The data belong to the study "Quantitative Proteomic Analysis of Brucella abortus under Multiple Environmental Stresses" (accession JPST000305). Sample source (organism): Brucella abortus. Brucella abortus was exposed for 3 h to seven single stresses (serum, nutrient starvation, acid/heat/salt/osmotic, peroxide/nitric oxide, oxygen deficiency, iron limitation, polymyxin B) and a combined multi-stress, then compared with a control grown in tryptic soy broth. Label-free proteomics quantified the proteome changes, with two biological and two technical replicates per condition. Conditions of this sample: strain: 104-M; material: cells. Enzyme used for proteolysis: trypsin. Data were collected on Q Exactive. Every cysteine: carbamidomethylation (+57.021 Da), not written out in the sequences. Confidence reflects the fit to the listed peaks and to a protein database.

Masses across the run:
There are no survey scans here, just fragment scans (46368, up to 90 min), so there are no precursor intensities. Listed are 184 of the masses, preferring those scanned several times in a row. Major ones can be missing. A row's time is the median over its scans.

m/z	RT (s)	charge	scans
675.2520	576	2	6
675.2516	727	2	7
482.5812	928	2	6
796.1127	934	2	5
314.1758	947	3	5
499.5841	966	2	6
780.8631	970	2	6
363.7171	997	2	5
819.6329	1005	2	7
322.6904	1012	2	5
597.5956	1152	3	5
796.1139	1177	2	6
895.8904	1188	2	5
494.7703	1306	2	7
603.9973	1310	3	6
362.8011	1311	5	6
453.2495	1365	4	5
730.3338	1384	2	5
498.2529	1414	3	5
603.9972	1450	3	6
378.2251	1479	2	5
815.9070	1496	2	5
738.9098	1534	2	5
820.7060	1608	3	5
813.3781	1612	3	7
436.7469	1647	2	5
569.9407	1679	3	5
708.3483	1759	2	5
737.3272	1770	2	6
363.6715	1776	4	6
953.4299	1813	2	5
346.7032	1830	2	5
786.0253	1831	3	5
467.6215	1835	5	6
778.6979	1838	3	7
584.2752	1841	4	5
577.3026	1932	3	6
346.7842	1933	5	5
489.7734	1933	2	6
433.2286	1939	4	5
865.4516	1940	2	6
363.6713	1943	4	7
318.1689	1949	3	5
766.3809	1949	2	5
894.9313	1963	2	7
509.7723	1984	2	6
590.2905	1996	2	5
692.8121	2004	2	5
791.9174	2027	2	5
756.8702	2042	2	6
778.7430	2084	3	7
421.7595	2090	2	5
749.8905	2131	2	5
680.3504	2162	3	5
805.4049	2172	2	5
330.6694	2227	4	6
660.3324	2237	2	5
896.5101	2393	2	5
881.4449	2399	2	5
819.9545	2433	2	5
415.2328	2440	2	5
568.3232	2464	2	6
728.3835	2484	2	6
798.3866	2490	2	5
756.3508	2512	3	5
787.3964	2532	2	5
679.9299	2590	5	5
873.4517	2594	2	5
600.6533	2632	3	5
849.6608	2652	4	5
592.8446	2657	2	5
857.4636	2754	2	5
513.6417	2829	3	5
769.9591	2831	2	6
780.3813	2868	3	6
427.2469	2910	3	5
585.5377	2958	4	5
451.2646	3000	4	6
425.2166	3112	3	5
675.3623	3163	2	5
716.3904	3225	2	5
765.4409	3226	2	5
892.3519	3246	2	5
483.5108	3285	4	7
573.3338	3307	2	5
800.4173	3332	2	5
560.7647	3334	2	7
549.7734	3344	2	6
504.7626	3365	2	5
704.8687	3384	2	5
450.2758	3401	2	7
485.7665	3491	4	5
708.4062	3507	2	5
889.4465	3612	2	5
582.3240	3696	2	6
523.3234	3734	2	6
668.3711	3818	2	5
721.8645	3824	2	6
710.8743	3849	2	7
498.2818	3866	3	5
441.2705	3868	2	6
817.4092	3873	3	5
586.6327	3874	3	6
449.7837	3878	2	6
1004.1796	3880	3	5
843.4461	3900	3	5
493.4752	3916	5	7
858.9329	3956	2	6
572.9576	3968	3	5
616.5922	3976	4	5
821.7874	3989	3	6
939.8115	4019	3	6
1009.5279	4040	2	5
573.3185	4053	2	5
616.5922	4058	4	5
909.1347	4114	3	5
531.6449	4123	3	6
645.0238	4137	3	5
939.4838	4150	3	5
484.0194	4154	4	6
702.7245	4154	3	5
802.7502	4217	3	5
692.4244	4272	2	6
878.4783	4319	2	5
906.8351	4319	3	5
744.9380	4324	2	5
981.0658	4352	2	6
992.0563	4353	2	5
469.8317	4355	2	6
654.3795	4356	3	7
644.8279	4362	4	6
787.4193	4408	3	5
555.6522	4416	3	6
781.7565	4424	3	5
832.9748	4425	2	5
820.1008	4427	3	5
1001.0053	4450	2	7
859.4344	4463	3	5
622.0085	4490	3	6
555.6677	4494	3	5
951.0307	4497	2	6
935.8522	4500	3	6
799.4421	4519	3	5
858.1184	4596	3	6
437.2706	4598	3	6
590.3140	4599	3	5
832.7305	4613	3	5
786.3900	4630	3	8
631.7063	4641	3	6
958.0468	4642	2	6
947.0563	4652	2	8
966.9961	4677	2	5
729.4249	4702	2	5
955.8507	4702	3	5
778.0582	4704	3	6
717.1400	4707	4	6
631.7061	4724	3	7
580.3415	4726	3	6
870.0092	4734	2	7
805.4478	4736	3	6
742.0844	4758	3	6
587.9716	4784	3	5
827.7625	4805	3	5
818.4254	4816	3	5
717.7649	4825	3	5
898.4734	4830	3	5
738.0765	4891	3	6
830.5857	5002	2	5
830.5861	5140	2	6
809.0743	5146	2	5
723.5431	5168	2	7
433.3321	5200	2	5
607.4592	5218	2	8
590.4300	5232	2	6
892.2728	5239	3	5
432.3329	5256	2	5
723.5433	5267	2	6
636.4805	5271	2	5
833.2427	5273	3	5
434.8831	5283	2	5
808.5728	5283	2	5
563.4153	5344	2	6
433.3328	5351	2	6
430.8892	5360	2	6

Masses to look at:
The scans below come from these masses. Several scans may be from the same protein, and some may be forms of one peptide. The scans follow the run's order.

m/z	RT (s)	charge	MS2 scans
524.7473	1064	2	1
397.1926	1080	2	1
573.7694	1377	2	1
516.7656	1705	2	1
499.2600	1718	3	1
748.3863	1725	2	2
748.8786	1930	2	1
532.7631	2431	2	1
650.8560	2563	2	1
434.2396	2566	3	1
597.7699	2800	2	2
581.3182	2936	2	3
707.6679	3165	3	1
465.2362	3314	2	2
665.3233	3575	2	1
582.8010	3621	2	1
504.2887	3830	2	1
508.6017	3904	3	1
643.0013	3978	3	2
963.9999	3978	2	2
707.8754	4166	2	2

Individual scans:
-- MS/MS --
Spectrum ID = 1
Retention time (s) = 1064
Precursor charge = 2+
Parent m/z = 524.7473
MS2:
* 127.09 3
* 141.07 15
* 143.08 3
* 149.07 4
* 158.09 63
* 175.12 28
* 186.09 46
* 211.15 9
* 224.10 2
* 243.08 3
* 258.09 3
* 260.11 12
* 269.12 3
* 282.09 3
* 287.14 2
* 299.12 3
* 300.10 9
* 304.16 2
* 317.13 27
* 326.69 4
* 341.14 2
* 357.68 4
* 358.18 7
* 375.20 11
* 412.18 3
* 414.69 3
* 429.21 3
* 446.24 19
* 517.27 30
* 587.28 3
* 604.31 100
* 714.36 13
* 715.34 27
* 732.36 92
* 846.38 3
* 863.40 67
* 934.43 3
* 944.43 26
Ranking:
1) NAMQSAAAER | 99%
From: Dcp, peptidyl-dipeptidase Dcp (dcp, Q578Z9)
What each peak is: 143.08 = int(AA) | 158.09 = a2 | 186.09 = b2 | 260.11 = int(MQ) | 287.14 = y2-17 | 299.12 = b3-18 | 300.10 = b3-17 | 304.16 = y2 | 317.13 = b3 | 357.68 = y7-18(2+) | 358.18 = y3-17 | 375.20 = y3 | 429.21 = y4-17 | 446.24 = y4 | 517.27 = y5 | 587.28 = y6-17 | 604.31 = y6 | 714.36 = y7-18 | 715.34 = y7-17 | 732.36 = y7 | 846.38 = y8-17 | 863.40 = y8

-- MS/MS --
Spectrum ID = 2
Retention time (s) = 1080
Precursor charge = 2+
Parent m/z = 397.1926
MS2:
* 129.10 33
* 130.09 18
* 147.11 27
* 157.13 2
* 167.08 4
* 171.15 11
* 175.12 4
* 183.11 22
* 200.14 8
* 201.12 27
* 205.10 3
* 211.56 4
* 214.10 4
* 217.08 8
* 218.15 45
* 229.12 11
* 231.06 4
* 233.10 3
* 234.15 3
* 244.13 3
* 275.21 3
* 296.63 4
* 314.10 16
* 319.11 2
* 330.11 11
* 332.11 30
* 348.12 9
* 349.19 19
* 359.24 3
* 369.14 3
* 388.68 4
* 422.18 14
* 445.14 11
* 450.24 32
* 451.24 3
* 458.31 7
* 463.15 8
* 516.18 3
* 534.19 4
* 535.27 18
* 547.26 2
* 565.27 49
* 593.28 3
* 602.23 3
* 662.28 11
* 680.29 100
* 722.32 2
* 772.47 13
Ranking:
1) LDDTMAK | 99%
From: Dcp, peptidyl-dipeptidase Dcp (dcp, Q578Z9)
What each peak is: 129.10 = y1-18 | 130.09 = y1-17 | 147.11 = y1 | 200.14 = y2-18 | 201.12 = a2 | 205.10 = int(TM-28) | 217.08 = int(DT) | 218.15 = y2 | 229.12 = b2 | 231.06 = int(DD) | 233.10 = int(TM) | 314.10 = int(DDT-18) | 330.11 = int(DTM-18) | 332.11 = int(DDT) | 348.12 = int(DTM) | 349.19 = y3 | 388.68 = precursor-17(2+) | 450.24 = y4 | 463.15 = int(DDTM) | 565.27 = y5 | 662.28 = y6-18 | 680.29 = y6

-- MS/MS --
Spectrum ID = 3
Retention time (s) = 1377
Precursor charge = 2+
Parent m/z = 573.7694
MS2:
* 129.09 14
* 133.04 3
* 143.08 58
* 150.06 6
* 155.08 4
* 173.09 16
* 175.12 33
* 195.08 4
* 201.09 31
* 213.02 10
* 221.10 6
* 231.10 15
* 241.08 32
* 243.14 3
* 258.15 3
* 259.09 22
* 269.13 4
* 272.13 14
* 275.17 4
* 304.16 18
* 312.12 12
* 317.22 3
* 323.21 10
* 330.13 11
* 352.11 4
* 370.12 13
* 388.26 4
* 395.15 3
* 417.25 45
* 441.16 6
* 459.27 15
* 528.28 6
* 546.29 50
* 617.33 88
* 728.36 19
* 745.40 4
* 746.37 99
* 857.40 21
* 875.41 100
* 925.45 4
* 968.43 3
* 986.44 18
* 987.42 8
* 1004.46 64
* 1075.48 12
Ranking:
1) AAEEEAELER | 99%
From: Dcp, peptidyl-dipeptidase Dcp (dcp, Q578Z9)
What each peak is: 143.08 = b2 | 173.09 = int(AE-28) | 175.12 = y1 | 201.09 = int(AE) | 231.10 = int(EE-28) | 241.08 = int(EE-18) | 243.14 = int(EL) | 259.09 = int(EE) | 272.13 = b3 | 304.16 = y2 | 312.12 = int(AEE-18) | 330.13 = int(AEE) | 417.25 = y3 | 528.28 = y4-18 | 546.29 = y4 | 617.33 = y5 | 728.36 = y6-18 | 746.37 = y6 | 857.40 = y7-18 | 875.41 = y7 | 986.44 = y8-18 | 987.42 = y8-17 | 1004.46 = y8 | 1075.48 = y9

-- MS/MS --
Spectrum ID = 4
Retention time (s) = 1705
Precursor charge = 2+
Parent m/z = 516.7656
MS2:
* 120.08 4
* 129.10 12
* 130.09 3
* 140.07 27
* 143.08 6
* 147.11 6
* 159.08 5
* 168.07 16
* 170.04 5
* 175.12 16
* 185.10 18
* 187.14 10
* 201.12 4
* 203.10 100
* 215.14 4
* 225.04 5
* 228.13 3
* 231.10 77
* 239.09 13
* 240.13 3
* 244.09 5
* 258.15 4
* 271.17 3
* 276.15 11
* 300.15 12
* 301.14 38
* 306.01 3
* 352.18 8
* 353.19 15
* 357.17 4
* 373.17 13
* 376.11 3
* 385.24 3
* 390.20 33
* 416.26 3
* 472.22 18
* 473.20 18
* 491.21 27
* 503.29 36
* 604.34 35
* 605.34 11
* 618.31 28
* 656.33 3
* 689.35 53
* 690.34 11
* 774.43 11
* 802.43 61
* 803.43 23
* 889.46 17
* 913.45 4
Ranking:
1) TELADINEK | 99%
From: Dcp, peptidyl-dipeptidase Dcp (dcp, Q578Z9)
What each peak is: 129.10 = y1-18 | 130.09 = y1-17 | 147.11 = y1 | 203.10 = a2 | 228.13 = int(IN) | 231.10 = b2 | 258.15 = y2-18 | 276.15 = y2 | 300.15 = int(LAD) | 301.14 = y5-17(2+) | 373.17 = y3-17 | 390.20 = y3 | 503.29 = y4 | 618.31 = y5 | 689.35 = y6 | 802.43 = y7 | 913.45 = y8-18

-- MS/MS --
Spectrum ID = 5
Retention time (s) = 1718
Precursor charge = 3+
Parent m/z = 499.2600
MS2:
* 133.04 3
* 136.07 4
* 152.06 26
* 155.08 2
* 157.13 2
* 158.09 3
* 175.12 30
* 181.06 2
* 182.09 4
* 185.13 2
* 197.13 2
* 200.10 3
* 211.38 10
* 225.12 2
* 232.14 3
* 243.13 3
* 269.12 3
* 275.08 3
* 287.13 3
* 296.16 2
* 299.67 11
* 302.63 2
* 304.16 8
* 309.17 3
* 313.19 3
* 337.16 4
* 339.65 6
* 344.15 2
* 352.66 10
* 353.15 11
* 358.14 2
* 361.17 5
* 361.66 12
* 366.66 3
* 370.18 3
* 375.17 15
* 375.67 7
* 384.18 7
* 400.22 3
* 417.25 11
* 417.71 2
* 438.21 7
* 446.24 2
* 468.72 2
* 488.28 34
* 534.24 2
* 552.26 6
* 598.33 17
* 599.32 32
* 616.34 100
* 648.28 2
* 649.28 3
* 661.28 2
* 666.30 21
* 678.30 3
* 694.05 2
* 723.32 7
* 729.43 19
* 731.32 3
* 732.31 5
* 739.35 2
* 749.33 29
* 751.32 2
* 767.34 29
Ranking:
1) AGAHTNNTIQALER | 99%
From: Dcp, peptidyl-dipeptidase Dcp (dcp, Q578Z9)
What each peak is: 157.13 = int(AL-28) | 158.09 = y1-17 | 175.12 = y1 | 182.09 = b3-18 | 185.13 = int(AL) | 200.10 = b3 | 225.12 = int(LE-18) | 243.13 = int(LE) | 287.13 = y2-17 | 299.67 = y5-18(2+) | 304.16 = y2 | 309.17 = a4 | 313.19 = int(IQA) | 337.16 = b4 | 353.15 = int(HTN) | 375.17 = b8-18(2+) | 375.67 = b8-17(2+) | 384.18 = b8(2+) | 400.22 = y3-17 | 417.25 = y3 | 438.21 = b5 | 488.28 = y4 | 534.24 = b6-18 | 552.26 = b6 | 598.33 = y5-18 | 599.32 = y5-17 | 616.34 = y5 | 648.28 = b7-18 | 649.28 = b7-17 | 666.30 = b7 | 729.43 = y6 | 739.35 = a8 | 749.33 = b8-18 | 767.34 = b8

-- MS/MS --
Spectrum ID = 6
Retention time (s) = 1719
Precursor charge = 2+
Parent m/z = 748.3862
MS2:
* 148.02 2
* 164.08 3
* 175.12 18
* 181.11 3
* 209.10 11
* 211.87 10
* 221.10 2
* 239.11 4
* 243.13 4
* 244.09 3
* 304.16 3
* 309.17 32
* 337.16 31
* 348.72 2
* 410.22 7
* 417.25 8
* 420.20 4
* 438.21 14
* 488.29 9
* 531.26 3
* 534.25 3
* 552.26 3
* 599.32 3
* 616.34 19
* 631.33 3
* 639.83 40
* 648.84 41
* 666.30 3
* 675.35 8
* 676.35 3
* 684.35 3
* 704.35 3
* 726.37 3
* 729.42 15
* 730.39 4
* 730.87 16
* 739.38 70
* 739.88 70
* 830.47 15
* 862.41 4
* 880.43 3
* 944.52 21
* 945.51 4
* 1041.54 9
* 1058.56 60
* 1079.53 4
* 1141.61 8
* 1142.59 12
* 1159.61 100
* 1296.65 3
Same neutral mass as scan 5, at another charge and at about the same time. Recurring here: scan 5's b6, b7, y1, y2, y3, y4, y5 and y6.
Ranking:
1) AGAHTNNTIQALER | 99%
From: Dcp, peptidyl-dipeptidase Dcp (dcp, Q578Z9)
What each peak is: 175.12 = y1 | 181.11 = int(AH-28) | 209.10 = int(AH) | 221.10 = int(HT-18) | 239.11 = int(HT) | 243.13 = int(LE) | 304.16 = y2 | 309.17 = a4 | 337.16 = b4 | 410.22 = a5 | 417.25 = y3 | 420.20 = b5-18 | 438.21 = b5 | 488.29 = y4 | 531.26 = b11-18(2+) | 534.25 = b6-18 | 552.26 = b6 | 599.32 = y5-17 | 616.34 = y5 | 639.83 = y11-18(2+) | 648.84 = y11(2+) | 666.30 = b7 | 675.35 = y12-18(2+) | 684.35 = y12(2+) | 704.35 = y13-17(2+) | 729.42 = y6 | 739.38 = precursor-18(2+) | 739.88 = precursor-17(2+) | 830.47 = y7 | 862.41 = b9-18 | 880.43 = b9 | 944.52 = y8 | 1041.54 = y9-17 | 1058.56 = y9 | 1079.53 = b11 | 1141.61 = y10-18 | 1142.59 = y10-17 | 1159.61 = y10 | 1296.65 = y11

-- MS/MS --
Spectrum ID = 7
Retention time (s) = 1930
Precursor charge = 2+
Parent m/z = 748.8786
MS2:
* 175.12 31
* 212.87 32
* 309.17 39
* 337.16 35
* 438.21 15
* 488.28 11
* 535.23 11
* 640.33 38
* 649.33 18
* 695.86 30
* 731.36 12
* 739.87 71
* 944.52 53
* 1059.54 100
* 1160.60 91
Compared with scan 5, the neutral mass is about 0.98 Da heavier. Recurring here: that scan's b4, b5 and y1.
Ranking:
1) AGAHTN[+0.9840]NTIQALER | 90%
From: Dcp, peptidyl-dipeptidase Dcp (dcp, Q578Z9)
What each peak is: 175.12 = y1 | 309.17 = a4 | 337.16 = b4 | 438.21 = b5 | 640.33 = y11-18(2+) | 649.33 = y11(2+) | 739.87 = precursor-18(2+) | 944.52 = y8 | 1059.54 = y9 | 1160.60 = y10

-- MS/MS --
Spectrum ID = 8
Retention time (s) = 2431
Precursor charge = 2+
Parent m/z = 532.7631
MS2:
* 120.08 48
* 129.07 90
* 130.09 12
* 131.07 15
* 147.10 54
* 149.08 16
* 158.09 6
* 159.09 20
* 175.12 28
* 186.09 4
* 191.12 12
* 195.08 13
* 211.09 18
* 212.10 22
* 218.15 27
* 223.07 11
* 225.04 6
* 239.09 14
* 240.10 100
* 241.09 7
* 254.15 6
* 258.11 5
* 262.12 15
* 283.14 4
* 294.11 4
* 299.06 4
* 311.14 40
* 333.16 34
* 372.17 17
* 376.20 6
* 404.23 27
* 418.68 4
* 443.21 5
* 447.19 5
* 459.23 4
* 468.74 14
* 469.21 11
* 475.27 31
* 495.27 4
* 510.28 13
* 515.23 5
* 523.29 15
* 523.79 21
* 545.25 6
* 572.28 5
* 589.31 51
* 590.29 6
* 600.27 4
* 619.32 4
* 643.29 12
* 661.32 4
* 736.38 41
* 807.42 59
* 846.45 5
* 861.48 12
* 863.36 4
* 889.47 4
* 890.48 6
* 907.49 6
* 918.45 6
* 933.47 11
Ranking:
1) EQAFNAWAK | 99%
From: Dcp, peptidyl-dipeptidase Dcp (dcp, Q578Z9)
What each peak is: 120.08 = imm F | 130.09 = y1-17 | 158.09 = int(NA-28) | 159.09 = imm W | 186.09 = int(NA) | 218.15 = y2 | 240.10 = b2-18 | 258.11 = b2 | 262.12 = int(FN) | 311.14 = b3-18 | 333.16 = int(AFN) | 372.17 = int(NAW) | 404.23 = y3 | 443.21 = int(NAWA) | 475.27 = y4 | 572.28 = y5-17 | 589.31 = y5 | 643.29 = b6-18 | 736.38 = y6 | 807.42 = y7 | 918.45 = y8-17

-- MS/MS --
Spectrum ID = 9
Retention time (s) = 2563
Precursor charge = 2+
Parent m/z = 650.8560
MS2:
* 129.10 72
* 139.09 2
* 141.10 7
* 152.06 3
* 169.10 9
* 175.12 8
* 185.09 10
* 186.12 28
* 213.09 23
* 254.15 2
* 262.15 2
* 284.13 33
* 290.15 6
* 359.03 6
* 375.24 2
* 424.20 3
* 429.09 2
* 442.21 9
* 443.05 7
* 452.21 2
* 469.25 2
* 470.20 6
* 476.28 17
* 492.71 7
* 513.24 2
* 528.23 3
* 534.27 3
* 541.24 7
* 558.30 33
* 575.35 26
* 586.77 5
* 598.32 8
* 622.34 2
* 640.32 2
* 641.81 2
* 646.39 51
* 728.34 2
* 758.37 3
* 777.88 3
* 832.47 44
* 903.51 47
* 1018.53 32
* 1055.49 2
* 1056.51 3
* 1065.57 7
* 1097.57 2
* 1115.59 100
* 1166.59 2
Ranking:
1) GKPDAWAVTLSR | 99%
From: Dcp, peptidyl-dipeptidase Dcp (dcp, Q578Z9)
What each peak is: 175.12 = y1 | 185.09 = int(PD-28) | 186.12 = b2 | 213.09 = int(PD) | 262.15 = y2 | 284.13 = int(PDA) | 375.24 = y3 | 452.21 = b5-17 | 469.25 = b5 | 470.20 = int(PDAW) | 476.28 = y4 | 541.24 = int(PDAWA) | 558.30 = y10(2+) | 575.35 = y5 | 622.34 = y11(2+) | 640.32 = int(PDAWAV) | 646.39 = y6 | 832.47 = y7 | 903.51 = y8 | 1018.53 = y9 | 1097.57 = y10-18 | 1115.59 = y10

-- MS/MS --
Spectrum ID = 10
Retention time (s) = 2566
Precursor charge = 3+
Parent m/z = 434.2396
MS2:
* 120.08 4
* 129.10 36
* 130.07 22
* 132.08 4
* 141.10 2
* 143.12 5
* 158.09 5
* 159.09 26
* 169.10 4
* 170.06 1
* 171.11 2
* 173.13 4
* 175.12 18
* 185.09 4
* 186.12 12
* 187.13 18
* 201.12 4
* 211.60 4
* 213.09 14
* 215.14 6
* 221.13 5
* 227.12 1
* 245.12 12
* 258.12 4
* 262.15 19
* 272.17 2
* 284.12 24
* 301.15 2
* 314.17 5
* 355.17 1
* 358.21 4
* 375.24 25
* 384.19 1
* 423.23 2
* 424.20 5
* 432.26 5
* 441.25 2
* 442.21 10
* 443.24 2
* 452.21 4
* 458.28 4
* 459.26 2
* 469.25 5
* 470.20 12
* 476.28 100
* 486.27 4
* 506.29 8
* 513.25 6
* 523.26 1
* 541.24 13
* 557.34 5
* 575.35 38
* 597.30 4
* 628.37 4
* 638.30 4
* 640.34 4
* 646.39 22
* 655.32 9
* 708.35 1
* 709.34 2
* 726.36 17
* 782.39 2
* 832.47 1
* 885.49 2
Same neutral mass as scan 9, at another charge and at about the same time. Recurring here: that scan's b5, y1, y2, y3, y4, y5, y6 and y7.
Ranking:
1) GKPDAWAVTLSR | 98%
From: Dcp, peptidyl-dipeptidase Dcp (dcp, Q578Z9)
What each peak is: 143.12 = int(AV-28) | 158.09 = y1-17 | 159.09 = imm W | 169.10 = b2-17 | 171.11 = int(AV) | 173.13 = int(VT-28) | 175.12 = y1 | 185.09 = int(PD-28) | 186.12 = b2 | 201.12 = int(VT) | 213.09 = int(PD) | 215.14 = int(TL) | 245.12 = y2-17 | 258.12 = int(AW) | 262.15 = y2 | 284.12 = int(PDA) | 355.17 = b7-17(2+) | 358.21 = y3-17 | 375.24 = y3 | 441.25 = a5 | 452.21 = b5-17 | 458.28 = y4-18 | 459.26 = y4-17 | 469.25 = b5 | 470.20 = int(PDAW) | 476.28 = y4 | 541.24 = int(PDAWA) | 557.34 = y5-18 | 575.35 = y5 | 628.37 = y6-18 | 638.30 = b6-17 | 646.39 = y6 | 655.32 = b6 | 708.35 = b7-18 | 709.34 = b7-17 | 726.36 = b7 | 832.47 = y7

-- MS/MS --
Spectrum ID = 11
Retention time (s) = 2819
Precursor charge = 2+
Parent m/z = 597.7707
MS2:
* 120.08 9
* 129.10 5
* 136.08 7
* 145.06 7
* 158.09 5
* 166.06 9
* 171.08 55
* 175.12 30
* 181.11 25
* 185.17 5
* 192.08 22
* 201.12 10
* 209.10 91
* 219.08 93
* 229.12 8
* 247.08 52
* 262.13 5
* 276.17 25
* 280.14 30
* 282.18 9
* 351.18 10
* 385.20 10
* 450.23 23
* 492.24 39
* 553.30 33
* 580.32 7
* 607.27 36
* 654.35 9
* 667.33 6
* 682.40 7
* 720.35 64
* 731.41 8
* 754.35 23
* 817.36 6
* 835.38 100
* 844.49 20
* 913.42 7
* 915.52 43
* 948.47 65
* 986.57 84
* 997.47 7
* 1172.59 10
Ranking:
1) DMLDLDSETR | 99%
From: Dcp, peptidyl-dipeptidase Dcp (dcp, Q578Z9)
What each peak is: 158.09 = y1-17 | 175.12 = y1 | 201.12 = int(LD-28) | 219.08 = a2 | 229.12 = int(LD) | 247.08 = b2 | 276.17 = y2 | 492.24 = y4 | 607.27 = y5 | 720.35 = y6 | 835.38 = y7 | 948.47 = y8

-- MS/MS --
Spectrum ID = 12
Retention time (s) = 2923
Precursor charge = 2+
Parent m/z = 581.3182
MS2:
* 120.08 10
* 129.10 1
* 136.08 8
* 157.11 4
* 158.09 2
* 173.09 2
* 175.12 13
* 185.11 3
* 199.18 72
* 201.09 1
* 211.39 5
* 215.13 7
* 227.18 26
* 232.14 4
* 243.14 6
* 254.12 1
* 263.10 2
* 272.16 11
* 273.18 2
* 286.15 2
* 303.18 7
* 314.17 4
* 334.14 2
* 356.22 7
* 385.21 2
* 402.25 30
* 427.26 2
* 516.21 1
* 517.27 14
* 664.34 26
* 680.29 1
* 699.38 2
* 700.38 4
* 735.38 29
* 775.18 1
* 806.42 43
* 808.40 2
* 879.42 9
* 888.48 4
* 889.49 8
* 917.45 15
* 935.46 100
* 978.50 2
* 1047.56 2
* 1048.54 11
Ranking:
1) IIEAAFDVAGR | 99%
From: Dcp, peptidyl-dipeptidase Dcp (dcp, Q578Z9)
What each peak is: 120.08 = imm F | 158.09 = y1-17 | 173.09 = int(EA-28) | 175.12 = y1 | 199.18 = a2 | 201.09 = int(EA) | 227.18 = b2 | 232.14 = y2 | 243.14 = int(IE) | 263.10 = int(FD) | 303.18 = y3 | 314.17 = int(IEA) | 334.14 = int(AFD) | 356.22 = b3 | 385.21 = int(IEAA) | 402.25 = y4 | 427.26 = b4 | 517.27 = y5 | 664.34 = y6 | 735.38 = y7 | 806.42 = y8 | 917.45 = y9-18 | 935.46 = y9 | 1048.54 = y10

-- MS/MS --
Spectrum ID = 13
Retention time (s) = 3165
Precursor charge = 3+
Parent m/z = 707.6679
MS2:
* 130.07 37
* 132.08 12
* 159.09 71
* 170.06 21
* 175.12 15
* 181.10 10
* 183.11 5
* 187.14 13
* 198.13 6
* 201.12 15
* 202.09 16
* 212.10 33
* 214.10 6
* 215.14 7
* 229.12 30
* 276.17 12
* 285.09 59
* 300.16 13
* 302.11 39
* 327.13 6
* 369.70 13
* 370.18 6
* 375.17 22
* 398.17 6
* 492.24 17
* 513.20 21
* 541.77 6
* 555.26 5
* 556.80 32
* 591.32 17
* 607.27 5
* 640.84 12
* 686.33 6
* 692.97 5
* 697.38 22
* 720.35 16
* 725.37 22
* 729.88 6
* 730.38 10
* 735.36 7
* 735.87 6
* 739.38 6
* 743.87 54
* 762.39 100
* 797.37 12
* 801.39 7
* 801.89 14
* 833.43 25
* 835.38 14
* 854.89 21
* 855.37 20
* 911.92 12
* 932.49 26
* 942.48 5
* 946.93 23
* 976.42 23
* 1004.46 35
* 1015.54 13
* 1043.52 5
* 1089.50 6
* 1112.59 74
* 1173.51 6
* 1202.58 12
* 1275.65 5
Compared with scan 11, the neutral mass is about 926.46 Da heavier. Recurring here: that scan's y1, y2, y4, y5, y6 and y7. Moved by the same mass: scan 11's b2 to 1173.51 (b10 here).
Ranking:
1) IDALDENRDMLDLDSETR | 99%
From: Dcp, peptidyl-dipeptidase Dcp (dcp, Q578Z9)
What each peak is: 175.12 = y1 | 201.12 = a2 | 229.12 = b2 | 276.17 = y2 | 300.16 = b3 | 492.24 = y4 | 607.27 = y5 | 720.35 = y6 | 797.37 = y13(2+) | 835.38 = y7 | 854.89 = y14(2+) | 946.93 = y16(2+) | 1004.46 = y17(2+) | 1173.51 = b10

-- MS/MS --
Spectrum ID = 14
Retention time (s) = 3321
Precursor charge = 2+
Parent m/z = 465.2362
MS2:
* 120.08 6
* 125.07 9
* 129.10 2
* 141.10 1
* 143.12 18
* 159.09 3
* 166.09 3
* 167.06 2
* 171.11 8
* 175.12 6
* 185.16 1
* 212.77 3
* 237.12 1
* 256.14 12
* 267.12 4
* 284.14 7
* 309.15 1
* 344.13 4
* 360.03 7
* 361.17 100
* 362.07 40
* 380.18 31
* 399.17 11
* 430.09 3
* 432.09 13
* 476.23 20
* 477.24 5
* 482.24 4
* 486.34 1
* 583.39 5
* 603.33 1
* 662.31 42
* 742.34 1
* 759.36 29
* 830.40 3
Ranking:
1) VAPWDWR | 99%
From: Dcp, peptidyl-dipeptidase Dcp (dcp, Q578Z9)
What each peak is: 143.12 = a2 | 159.09 = imm W | 171.11 = b2 | 175.12 = y1 | 380.18 = y5(2+) | 399.17 = int(PWD) | 476.23 = y3 | 662.31 = y4 | 742.34 = y5-17 | 759.36 = y5 | 830.40 = y6

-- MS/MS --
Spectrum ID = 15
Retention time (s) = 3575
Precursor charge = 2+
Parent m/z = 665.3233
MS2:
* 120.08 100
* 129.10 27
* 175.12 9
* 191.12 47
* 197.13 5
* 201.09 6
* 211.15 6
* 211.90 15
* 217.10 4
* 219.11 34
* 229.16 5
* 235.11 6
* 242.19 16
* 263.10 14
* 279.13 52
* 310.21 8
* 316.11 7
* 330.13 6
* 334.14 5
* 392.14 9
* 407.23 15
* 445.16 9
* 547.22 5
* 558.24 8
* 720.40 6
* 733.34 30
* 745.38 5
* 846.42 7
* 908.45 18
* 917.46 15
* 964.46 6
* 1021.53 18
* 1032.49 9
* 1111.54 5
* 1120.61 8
Ranking:
1) FAFDEAELKPY | 99%
From: Dcp, peptidyl-dipeptidase Dcp (dcp, Q578Z9)
What each peak is: 120.08 = imm F | 191.12 = a2 | 201.09 = int(EA) | 219.11 = b2 | 235.11 = int(FD-28) | 242.19 = int(LK) | 263.10 = int(FD) | 279.13 = y2 | 316.11 = int(DEA) | 330.13 = int(EAE) | 334.14 = int(AFD) | 392.14 = int(FDE) | 407.23 = y3 | 445.16 = int(DEAE) | 720.40 = y6 | 964.46 = y8 | 1111.54 = y9

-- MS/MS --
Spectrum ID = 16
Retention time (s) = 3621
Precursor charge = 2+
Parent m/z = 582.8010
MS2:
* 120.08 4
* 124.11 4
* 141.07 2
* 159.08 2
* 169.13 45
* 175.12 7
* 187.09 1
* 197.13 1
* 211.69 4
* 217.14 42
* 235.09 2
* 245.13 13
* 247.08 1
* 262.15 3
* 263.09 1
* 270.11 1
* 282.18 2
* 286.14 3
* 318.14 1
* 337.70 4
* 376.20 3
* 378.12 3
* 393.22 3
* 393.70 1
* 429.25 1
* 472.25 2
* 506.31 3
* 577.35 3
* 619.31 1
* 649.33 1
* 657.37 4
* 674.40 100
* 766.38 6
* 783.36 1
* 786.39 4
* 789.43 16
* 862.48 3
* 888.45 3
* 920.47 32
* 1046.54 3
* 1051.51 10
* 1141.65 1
Ranking:
1) IMMDPALFAR | 99%
From: Dcp, peptidyl-dipeptidase Dcp (dcp, Q578Z9)
What each peak is: 120.08 = imm F | 175.12 = y1 | 217.14 = a2 | 235.09 = int(MM-28) | 245.13 = b2 | 247.08 = int(MD) | 263.09 = int(MM) | 282.18 = int(PAL) | 337.70 = y6(2+) | 376.20 = y3-17 | 378.12 = int(MMD) | 393.22 = y3 | 506.31 = y4 | 577.35 = y5 | 657.37 = y6-17 | 674.40 = y6 | 789.43 = y7 | 920.47 = y8 | 1051.51 = y9

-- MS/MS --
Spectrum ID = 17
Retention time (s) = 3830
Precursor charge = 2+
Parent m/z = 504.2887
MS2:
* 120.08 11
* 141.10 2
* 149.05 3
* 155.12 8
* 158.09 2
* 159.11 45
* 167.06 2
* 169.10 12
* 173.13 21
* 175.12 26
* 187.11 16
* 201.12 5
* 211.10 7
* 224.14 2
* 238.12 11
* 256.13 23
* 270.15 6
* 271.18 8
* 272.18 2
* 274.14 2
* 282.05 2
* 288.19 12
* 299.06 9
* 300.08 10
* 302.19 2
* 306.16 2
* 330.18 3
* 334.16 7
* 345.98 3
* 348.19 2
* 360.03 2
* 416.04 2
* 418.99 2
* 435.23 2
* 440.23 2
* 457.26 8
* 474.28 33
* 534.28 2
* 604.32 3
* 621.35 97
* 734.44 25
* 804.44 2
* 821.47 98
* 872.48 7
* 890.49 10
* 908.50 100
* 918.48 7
Ranking:
1) VSSIFWLR | 99%
From: Dcp, peptidyl-dipeptidase Dcp (dcp, Q578Z9)
What each peak is: 120.08 = imm F | 158.09 = y1-17 | 159.11 = a2 | 169.10 = b2-18 | 173.13 = int(SI-28) | 175.12 = y1 | 187.11 = b2 | 201.12 = int(SI) | 256.13 = b3-18 | 271.18 = y2-17 | 274.14 = b3 | 306.16 = int(FW-28) | 330.18 = int(SIF-18) | 334.16 = int(FW) | 348.19 = int(SIF) | 457.26 = y3-17 | 474.28 = y3 | 534.28 = int(SIFW) | 604.32 = y4-17 | 621.35 = y4 | 734.44 = y5 | 804.44 = y6-17 | 821.47 = y6 | 890.49 = y7-18 | 908.50 = y7

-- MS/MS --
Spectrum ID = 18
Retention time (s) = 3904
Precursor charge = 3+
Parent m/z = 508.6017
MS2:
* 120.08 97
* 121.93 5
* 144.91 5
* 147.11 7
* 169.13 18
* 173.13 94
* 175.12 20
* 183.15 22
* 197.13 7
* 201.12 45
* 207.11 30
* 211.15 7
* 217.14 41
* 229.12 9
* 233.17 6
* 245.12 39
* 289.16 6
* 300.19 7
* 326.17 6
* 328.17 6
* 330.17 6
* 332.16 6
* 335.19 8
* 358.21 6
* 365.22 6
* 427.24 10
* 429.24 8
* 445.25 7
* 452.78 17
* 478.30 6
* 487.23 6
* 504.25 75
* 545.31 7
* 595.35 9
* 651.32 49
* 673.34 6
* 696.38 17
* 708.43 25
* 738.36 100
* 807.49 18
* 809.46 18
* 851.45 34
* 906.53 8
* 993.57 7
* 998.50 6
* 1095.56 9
Ranking:
1) SIVEPFLSFSQNR | 99%
From: Dcp, peptidyl-dipeptidase Dcp (dcp, Q578Z9)
What each peak is: 120.08 = imm F | 173.13 = a2 | 175.12 = y1 | 201.12 = b2 | 229.12 = int(VE) | 289.16 = y2 | 300.19 = b3 | 326.17 = int(VEP) | 358.21 = int(PFL) | 429.24 = b4 | 445.25 = int(PFLS) | 487.23 = y4-17 | 504.25 = y4 | 651.32 = y5 | 738.36 = y6 | 851.45 = y7 | 998.50 = y8 | 1095.56 = y9

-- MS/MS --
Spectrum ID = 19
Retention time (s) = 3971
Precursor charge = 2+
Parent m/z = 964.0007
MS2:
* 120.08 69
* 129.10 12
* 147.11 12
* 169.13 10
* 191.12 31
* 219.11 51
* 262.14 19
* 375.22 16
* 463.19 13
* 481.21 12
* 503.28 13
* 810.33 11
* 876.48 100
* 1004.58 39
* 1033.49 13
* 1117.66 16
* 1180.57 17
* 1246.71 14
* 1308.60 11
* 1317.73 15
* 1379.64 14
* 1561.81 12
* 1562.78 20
Compared with scan 15, the neutral mass is about 597.35 Da heavier. The peaks in common include scan 15's b2. Shifted by that mass: that scan's y2 to 876.48 (y7 here), y3 to 1004.58 (y8 here), y6 to 1317.73 (y11 here), y8 to 1561.81 (y13 here).
Ranking:
1) FAFDEAELKPYLQLDK | 99%
From: Dcp, peptidyl-dipeptidase Dcp (dcp, Q578Z9)
What each peak is: 120.08 = imm F | 129.10 = y1-18 | 147.11 = y1 | 191.12 = a2 | 219.11 = b2 | 262.14 = y2 | 375.22 = y3 | 463.19 = int(AFDE) | 481.21 = b4 | 503.28 = y4 | 810.33 = b7 | 876.48 = y7 | 1004.58 = y8 | 1033.49 = b9-18 | 1117.66 = y9 | 1246.71 = y10 | 1317.73 = y11 | 1561.81 = y13

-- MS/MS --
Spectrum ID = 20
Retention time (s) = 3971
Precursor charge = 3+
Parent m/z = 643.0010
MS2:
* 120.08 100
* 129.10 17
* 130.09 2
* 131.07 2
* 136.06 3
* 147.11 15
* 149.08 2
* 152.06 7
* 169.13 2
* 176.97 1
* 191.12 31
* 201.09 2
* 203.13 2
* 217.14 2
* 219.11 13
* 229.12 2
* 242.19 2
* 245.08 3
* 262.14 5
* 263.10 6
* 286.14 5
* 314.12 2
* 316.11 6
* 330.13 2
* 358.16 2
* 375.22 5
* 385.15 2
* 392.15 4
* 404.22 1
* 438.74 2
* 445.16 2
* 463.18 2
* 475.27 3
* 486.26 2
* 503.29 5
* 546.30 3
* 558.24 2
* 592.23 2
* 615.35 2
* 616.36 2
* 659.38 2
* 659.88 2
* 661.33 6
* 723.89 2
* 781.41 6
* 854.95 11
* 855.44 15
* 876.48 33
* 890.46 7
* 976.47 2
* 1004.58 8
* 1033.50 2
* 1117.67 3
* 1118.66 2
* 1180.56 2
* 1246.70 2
The same neutral mass as scan 19, in a different charge state and at about the same time. The peaks in common include that scan's b2, y2, y3, y4, y7, y8, y9 and y10.
Ranking:
1) FAFDEAELKPYLQLDK | 99%
From: Dcp, peptidyl-dipeptidase Dcp (dcp, Q578Z9)
What each peak is: 120.08 = imm F | 129.10 = y1-18 | 130.09 = y1-17 | 191.12 = a2 | 201.09 = int(EA) | 219.11 = b2 | 229.12 = int(LD) | 242.19 = int(LK) | 245.08 = int(DE) | 262.14 = y2 | 263.10 = int(FD) | 316.11 = int(DEA) | 330.13 = int(EAE) | 375.22 = y3 | 392.15 = int(FDE) | 438.74 = y7(2+) | 445.16 = int(DEAE) | 463.18 = int(AFDE) | 486.26 = y4-17 | 503.29 = y4 | 615.35 = int(PYLQL) | 616.36 = y5 | 659.38 = y11(2+) | 659.88 = y11(2+) iso1 | 723.89 = y12(2+) | 781.41 = y13(2+) | 854.95 = y14(2+) | 855.44 = y14(2+) iso1 | 876.48 = y7 | 890.46 = y15(2+) | 1004.58 = y8 | 1033.50 = b9-18 | 1117.67 = y9 | 1246.70 = y10
Likely interfering peptide: EMAAFAQFGSDLDAATQR/3 at m/z 643.63, with 546.30 = y5 | 661.33 = y6 | 976.47 = y9 | 1180.56 = y11

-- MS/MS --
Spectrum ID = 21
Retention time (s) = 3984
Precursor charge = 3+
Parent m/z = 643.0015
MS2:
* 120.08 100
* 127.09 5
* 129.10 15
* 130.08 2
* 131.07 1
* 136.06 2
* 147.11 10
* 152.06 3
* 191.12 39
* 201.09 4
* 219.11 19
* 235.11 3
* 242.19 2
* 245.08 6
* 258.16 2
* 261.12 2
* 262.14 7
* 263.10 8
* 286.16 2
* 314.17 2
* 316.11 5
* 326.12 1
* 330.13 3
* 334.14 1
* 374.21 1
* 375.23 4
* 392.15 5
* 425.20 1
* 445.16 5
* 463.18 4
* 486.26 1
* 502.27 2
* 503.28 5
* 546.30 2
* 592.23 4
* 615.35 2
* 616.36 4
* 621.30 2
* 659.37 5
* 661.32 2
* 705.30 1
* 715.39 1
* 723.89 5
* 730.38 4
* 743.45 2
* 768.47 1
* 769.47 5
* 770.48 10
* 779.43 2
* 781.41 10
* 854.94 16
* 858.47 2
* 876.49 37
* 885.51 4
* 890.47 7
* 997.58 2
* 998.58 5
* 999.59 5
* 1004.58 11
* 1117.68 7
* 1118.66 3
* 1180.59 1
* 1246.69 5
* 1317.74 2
Same precursor as scan 20 and at about the same time. The peaks in common include scan 20's y8, y9, y10, y11(2+), y12(2+), y13(2+), y14(2+) and y15(2+).
Ranking:
1) FAFDEAELKPYLQLDK | 99%
From: Dcp, peptidyl-dipeptidase Dcp (dcp, Q578Z9)
What each peak is: 120.08 = imm F | 129.10 = y1-18 | 191.12 = a2 | 201.09 = int(EA) | 219.11 = b2 | 235.11 = int(FD-28) | 242.19 = int(LK) | 245.08 = int(DE) | 261.12 = int(PY) | 262.14 = y2 | 263.10 = int(FD) | 314.17 = int(AEL) | 316.11 = int(DEA) | 330.13 = int(EAE) | 334.14 = int(AFD) | 374.21 = int(PYL) | 375.23 = y3 | 392.15 = int(FDE) | 445.16 = int(DEAE) | 463.18 = int(AFDE) | 486.26 = y4-17 | 503.28 = y4 | 615.35 = y10-17(2+) | 616.36 = y5 | 659.37 = y11(2+) | 715.39 = y12-17(2+) | 723.89 = y12(2+) | 730.38 = int(PYLQLD) | 779.43 = y6 | 781.41 = y13(2+) | 854.94 = y14(2+) | 858.47 = y7-18 | 876.49 = y7 | 890.47 = y15(2+) | 1004.58 = y8 | 1117.68 = y9 | 1246.69 = y10 | 1317.74 = y11

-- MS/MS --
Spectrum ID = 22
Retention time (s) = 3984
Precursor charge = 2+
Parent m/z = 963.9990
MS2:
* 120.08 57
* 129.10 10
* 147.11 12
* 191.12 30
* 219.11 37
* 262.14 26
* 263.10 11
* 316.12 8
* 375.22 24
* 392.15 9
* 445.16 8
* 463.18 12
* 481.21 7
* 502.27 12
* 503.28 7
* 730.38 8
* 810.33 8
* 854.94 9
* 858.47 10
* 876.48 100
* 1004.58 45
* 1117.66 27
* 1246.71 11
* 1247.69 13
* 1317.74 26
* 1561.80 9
Same neutral mass as scan 21, in a different charge state and at about the same time. Shared peaks include that scan's y3, y4, y7, y8, y9, y10, y11 and y14(2+).
Ranking:
1) FAFDEAELKPYLQLDK | 99%
From: Dcp, peptidyl-dipeptidase Dcp (dcp, Q578Z9)
What each peak is: 120.08 = imm F | 129.10 = y1-18 | 147.11 = y1 | 191.12 = a2 | 219.11 = b2 | 262.14 = y2 | 263.10 = int(FD) | 316.12 = int(DEA) | 375.22 = y3 | 392.15 = int(FDE) | 463.18 = int(AFDE) | 481.21 = b4 | 502.27 = int(PYLQ) | 503.28 = y4 | 730.38 = int(PYLQLD) | 810.33 = b7 | 854.94 = y14(2+) | 858.47 = y7-18 | 876.48 = y7 | 1004.58 = y8 | 1117.66 = y9 | 1246.71 = y10 | 1317.74 = y11 | 1561.80 = y13

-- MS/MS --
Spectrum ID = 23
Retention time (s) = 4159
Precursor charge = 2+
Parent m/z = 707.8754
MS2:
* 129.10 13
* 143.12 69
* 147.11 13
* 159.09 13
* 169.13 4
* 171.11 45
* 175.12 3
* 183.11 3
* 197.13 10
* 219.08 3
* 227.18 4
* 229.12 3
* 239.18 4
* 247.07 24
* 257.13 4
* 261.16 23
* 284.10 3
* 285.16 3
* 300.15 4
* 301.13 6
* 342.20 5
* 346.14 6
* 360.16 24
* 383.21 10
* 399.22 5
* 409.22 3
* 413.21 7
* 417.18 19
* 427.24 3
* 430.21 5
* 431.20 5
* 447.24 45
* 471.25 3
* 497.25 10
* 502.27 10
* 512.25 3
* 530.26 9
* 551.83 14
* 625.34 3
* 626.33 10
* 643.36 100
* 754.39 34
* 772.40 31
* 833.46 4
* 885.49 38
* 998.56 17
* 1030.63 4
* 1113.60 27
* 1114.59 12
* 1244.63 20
Ranking:
1) AVMDLLEPVWNK | 99%
From: Dcp, peptidyl-dipeptidase Dcp (dcp, Q578Z9)
What each peak is: 129.10 = y1-18 | 143.12 = a2 | 159.09 = imm W | 169.13 = int(PV-28) | 171.11 = b2 | 197.13 = int(PV) | 219.08 = int(MD-28) | 227.18 = int(LL) | 229.12 = int(DL) | 247.07 = int(MD) | 261.16 = y2 | 301.13 = int(WN) | 342.20 = int(DLL) | 346.14 = int(VMD) | 360.16 = int(MDL) | 383.21 = int(PVW) | 417.18 = b4 | 430.21 = y3-17 | 447.24 = y3 | 497.25 = int(PVWN) | 502.27 = a5 | 512.25 = b5-18 | 530.26 = b5 | 625.34 = b6-18 | 626.33 = y5-17 | 643.36 = b6 | 754.39 = b7-18 | 772.40 = b7 | 885.49 = y7 | 998.56 = y8 | 1113.60 = y9 | 1244.63 = y10

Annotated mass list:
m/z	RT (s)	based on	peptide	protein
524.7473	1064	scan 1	NAMQSAAAER	dcp
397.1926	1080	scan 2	LDDTMAK	dcp
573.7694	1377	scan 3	AAEEEAELER	dcp
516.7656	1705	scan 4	TELADINEK	dcp
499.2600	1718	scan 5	AGAHTNNTIQALER	dcp
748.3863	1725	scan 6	AGAHTNNTIQALER	dcp
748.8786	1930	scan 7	AGAHTN[+0.9840]NTIQALER	dcp
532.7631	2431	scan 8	EQAFNAWAK	dcp
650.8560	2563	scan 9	GKPDAWAVTLSR	dcp
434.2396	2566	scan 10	GKPDAWAVTLSR	dcp
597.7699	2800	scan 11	DMLDLDSETR	dcp
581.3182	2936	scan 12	IIEAAFDVAGR	dcp
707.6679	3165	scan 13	IDALDENRDMLDLDSETR	dcp
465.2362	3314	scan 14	VAPWDWR	dcp
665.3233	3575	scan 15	FAFDEAELKPY	dcp
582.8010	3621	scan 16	IMMDPALFAR	dcp
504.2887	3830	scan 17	VSSIFWLR	dcp
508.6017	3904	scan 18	SIVEPFLSFSQNR	dcp
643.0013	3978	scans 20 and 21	FAFDEAELKPYLQLDK	dcp
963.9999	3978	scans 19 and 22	FAFDEAELKPYLQLDK	dcp
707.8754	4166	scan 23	AVMDLLEPVWNK	dcp

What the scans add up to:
- Scans 1, 2, 3, 4, 5, 6, 7, 8, 9, 10, 11, 12, 13, 14, 15, 16, 17, 18, 19, 20, 21, 22 and 23: 17 peptides of Dcp, peptidyl-dipeptidase Dcp (dcp, Q578Z9). These scans cover residues 75-96, 109-136, 159-167, 205-239, 243-251, 289-295, 299-310, 315-324, 335-341 and 352-378 of its 682 residues.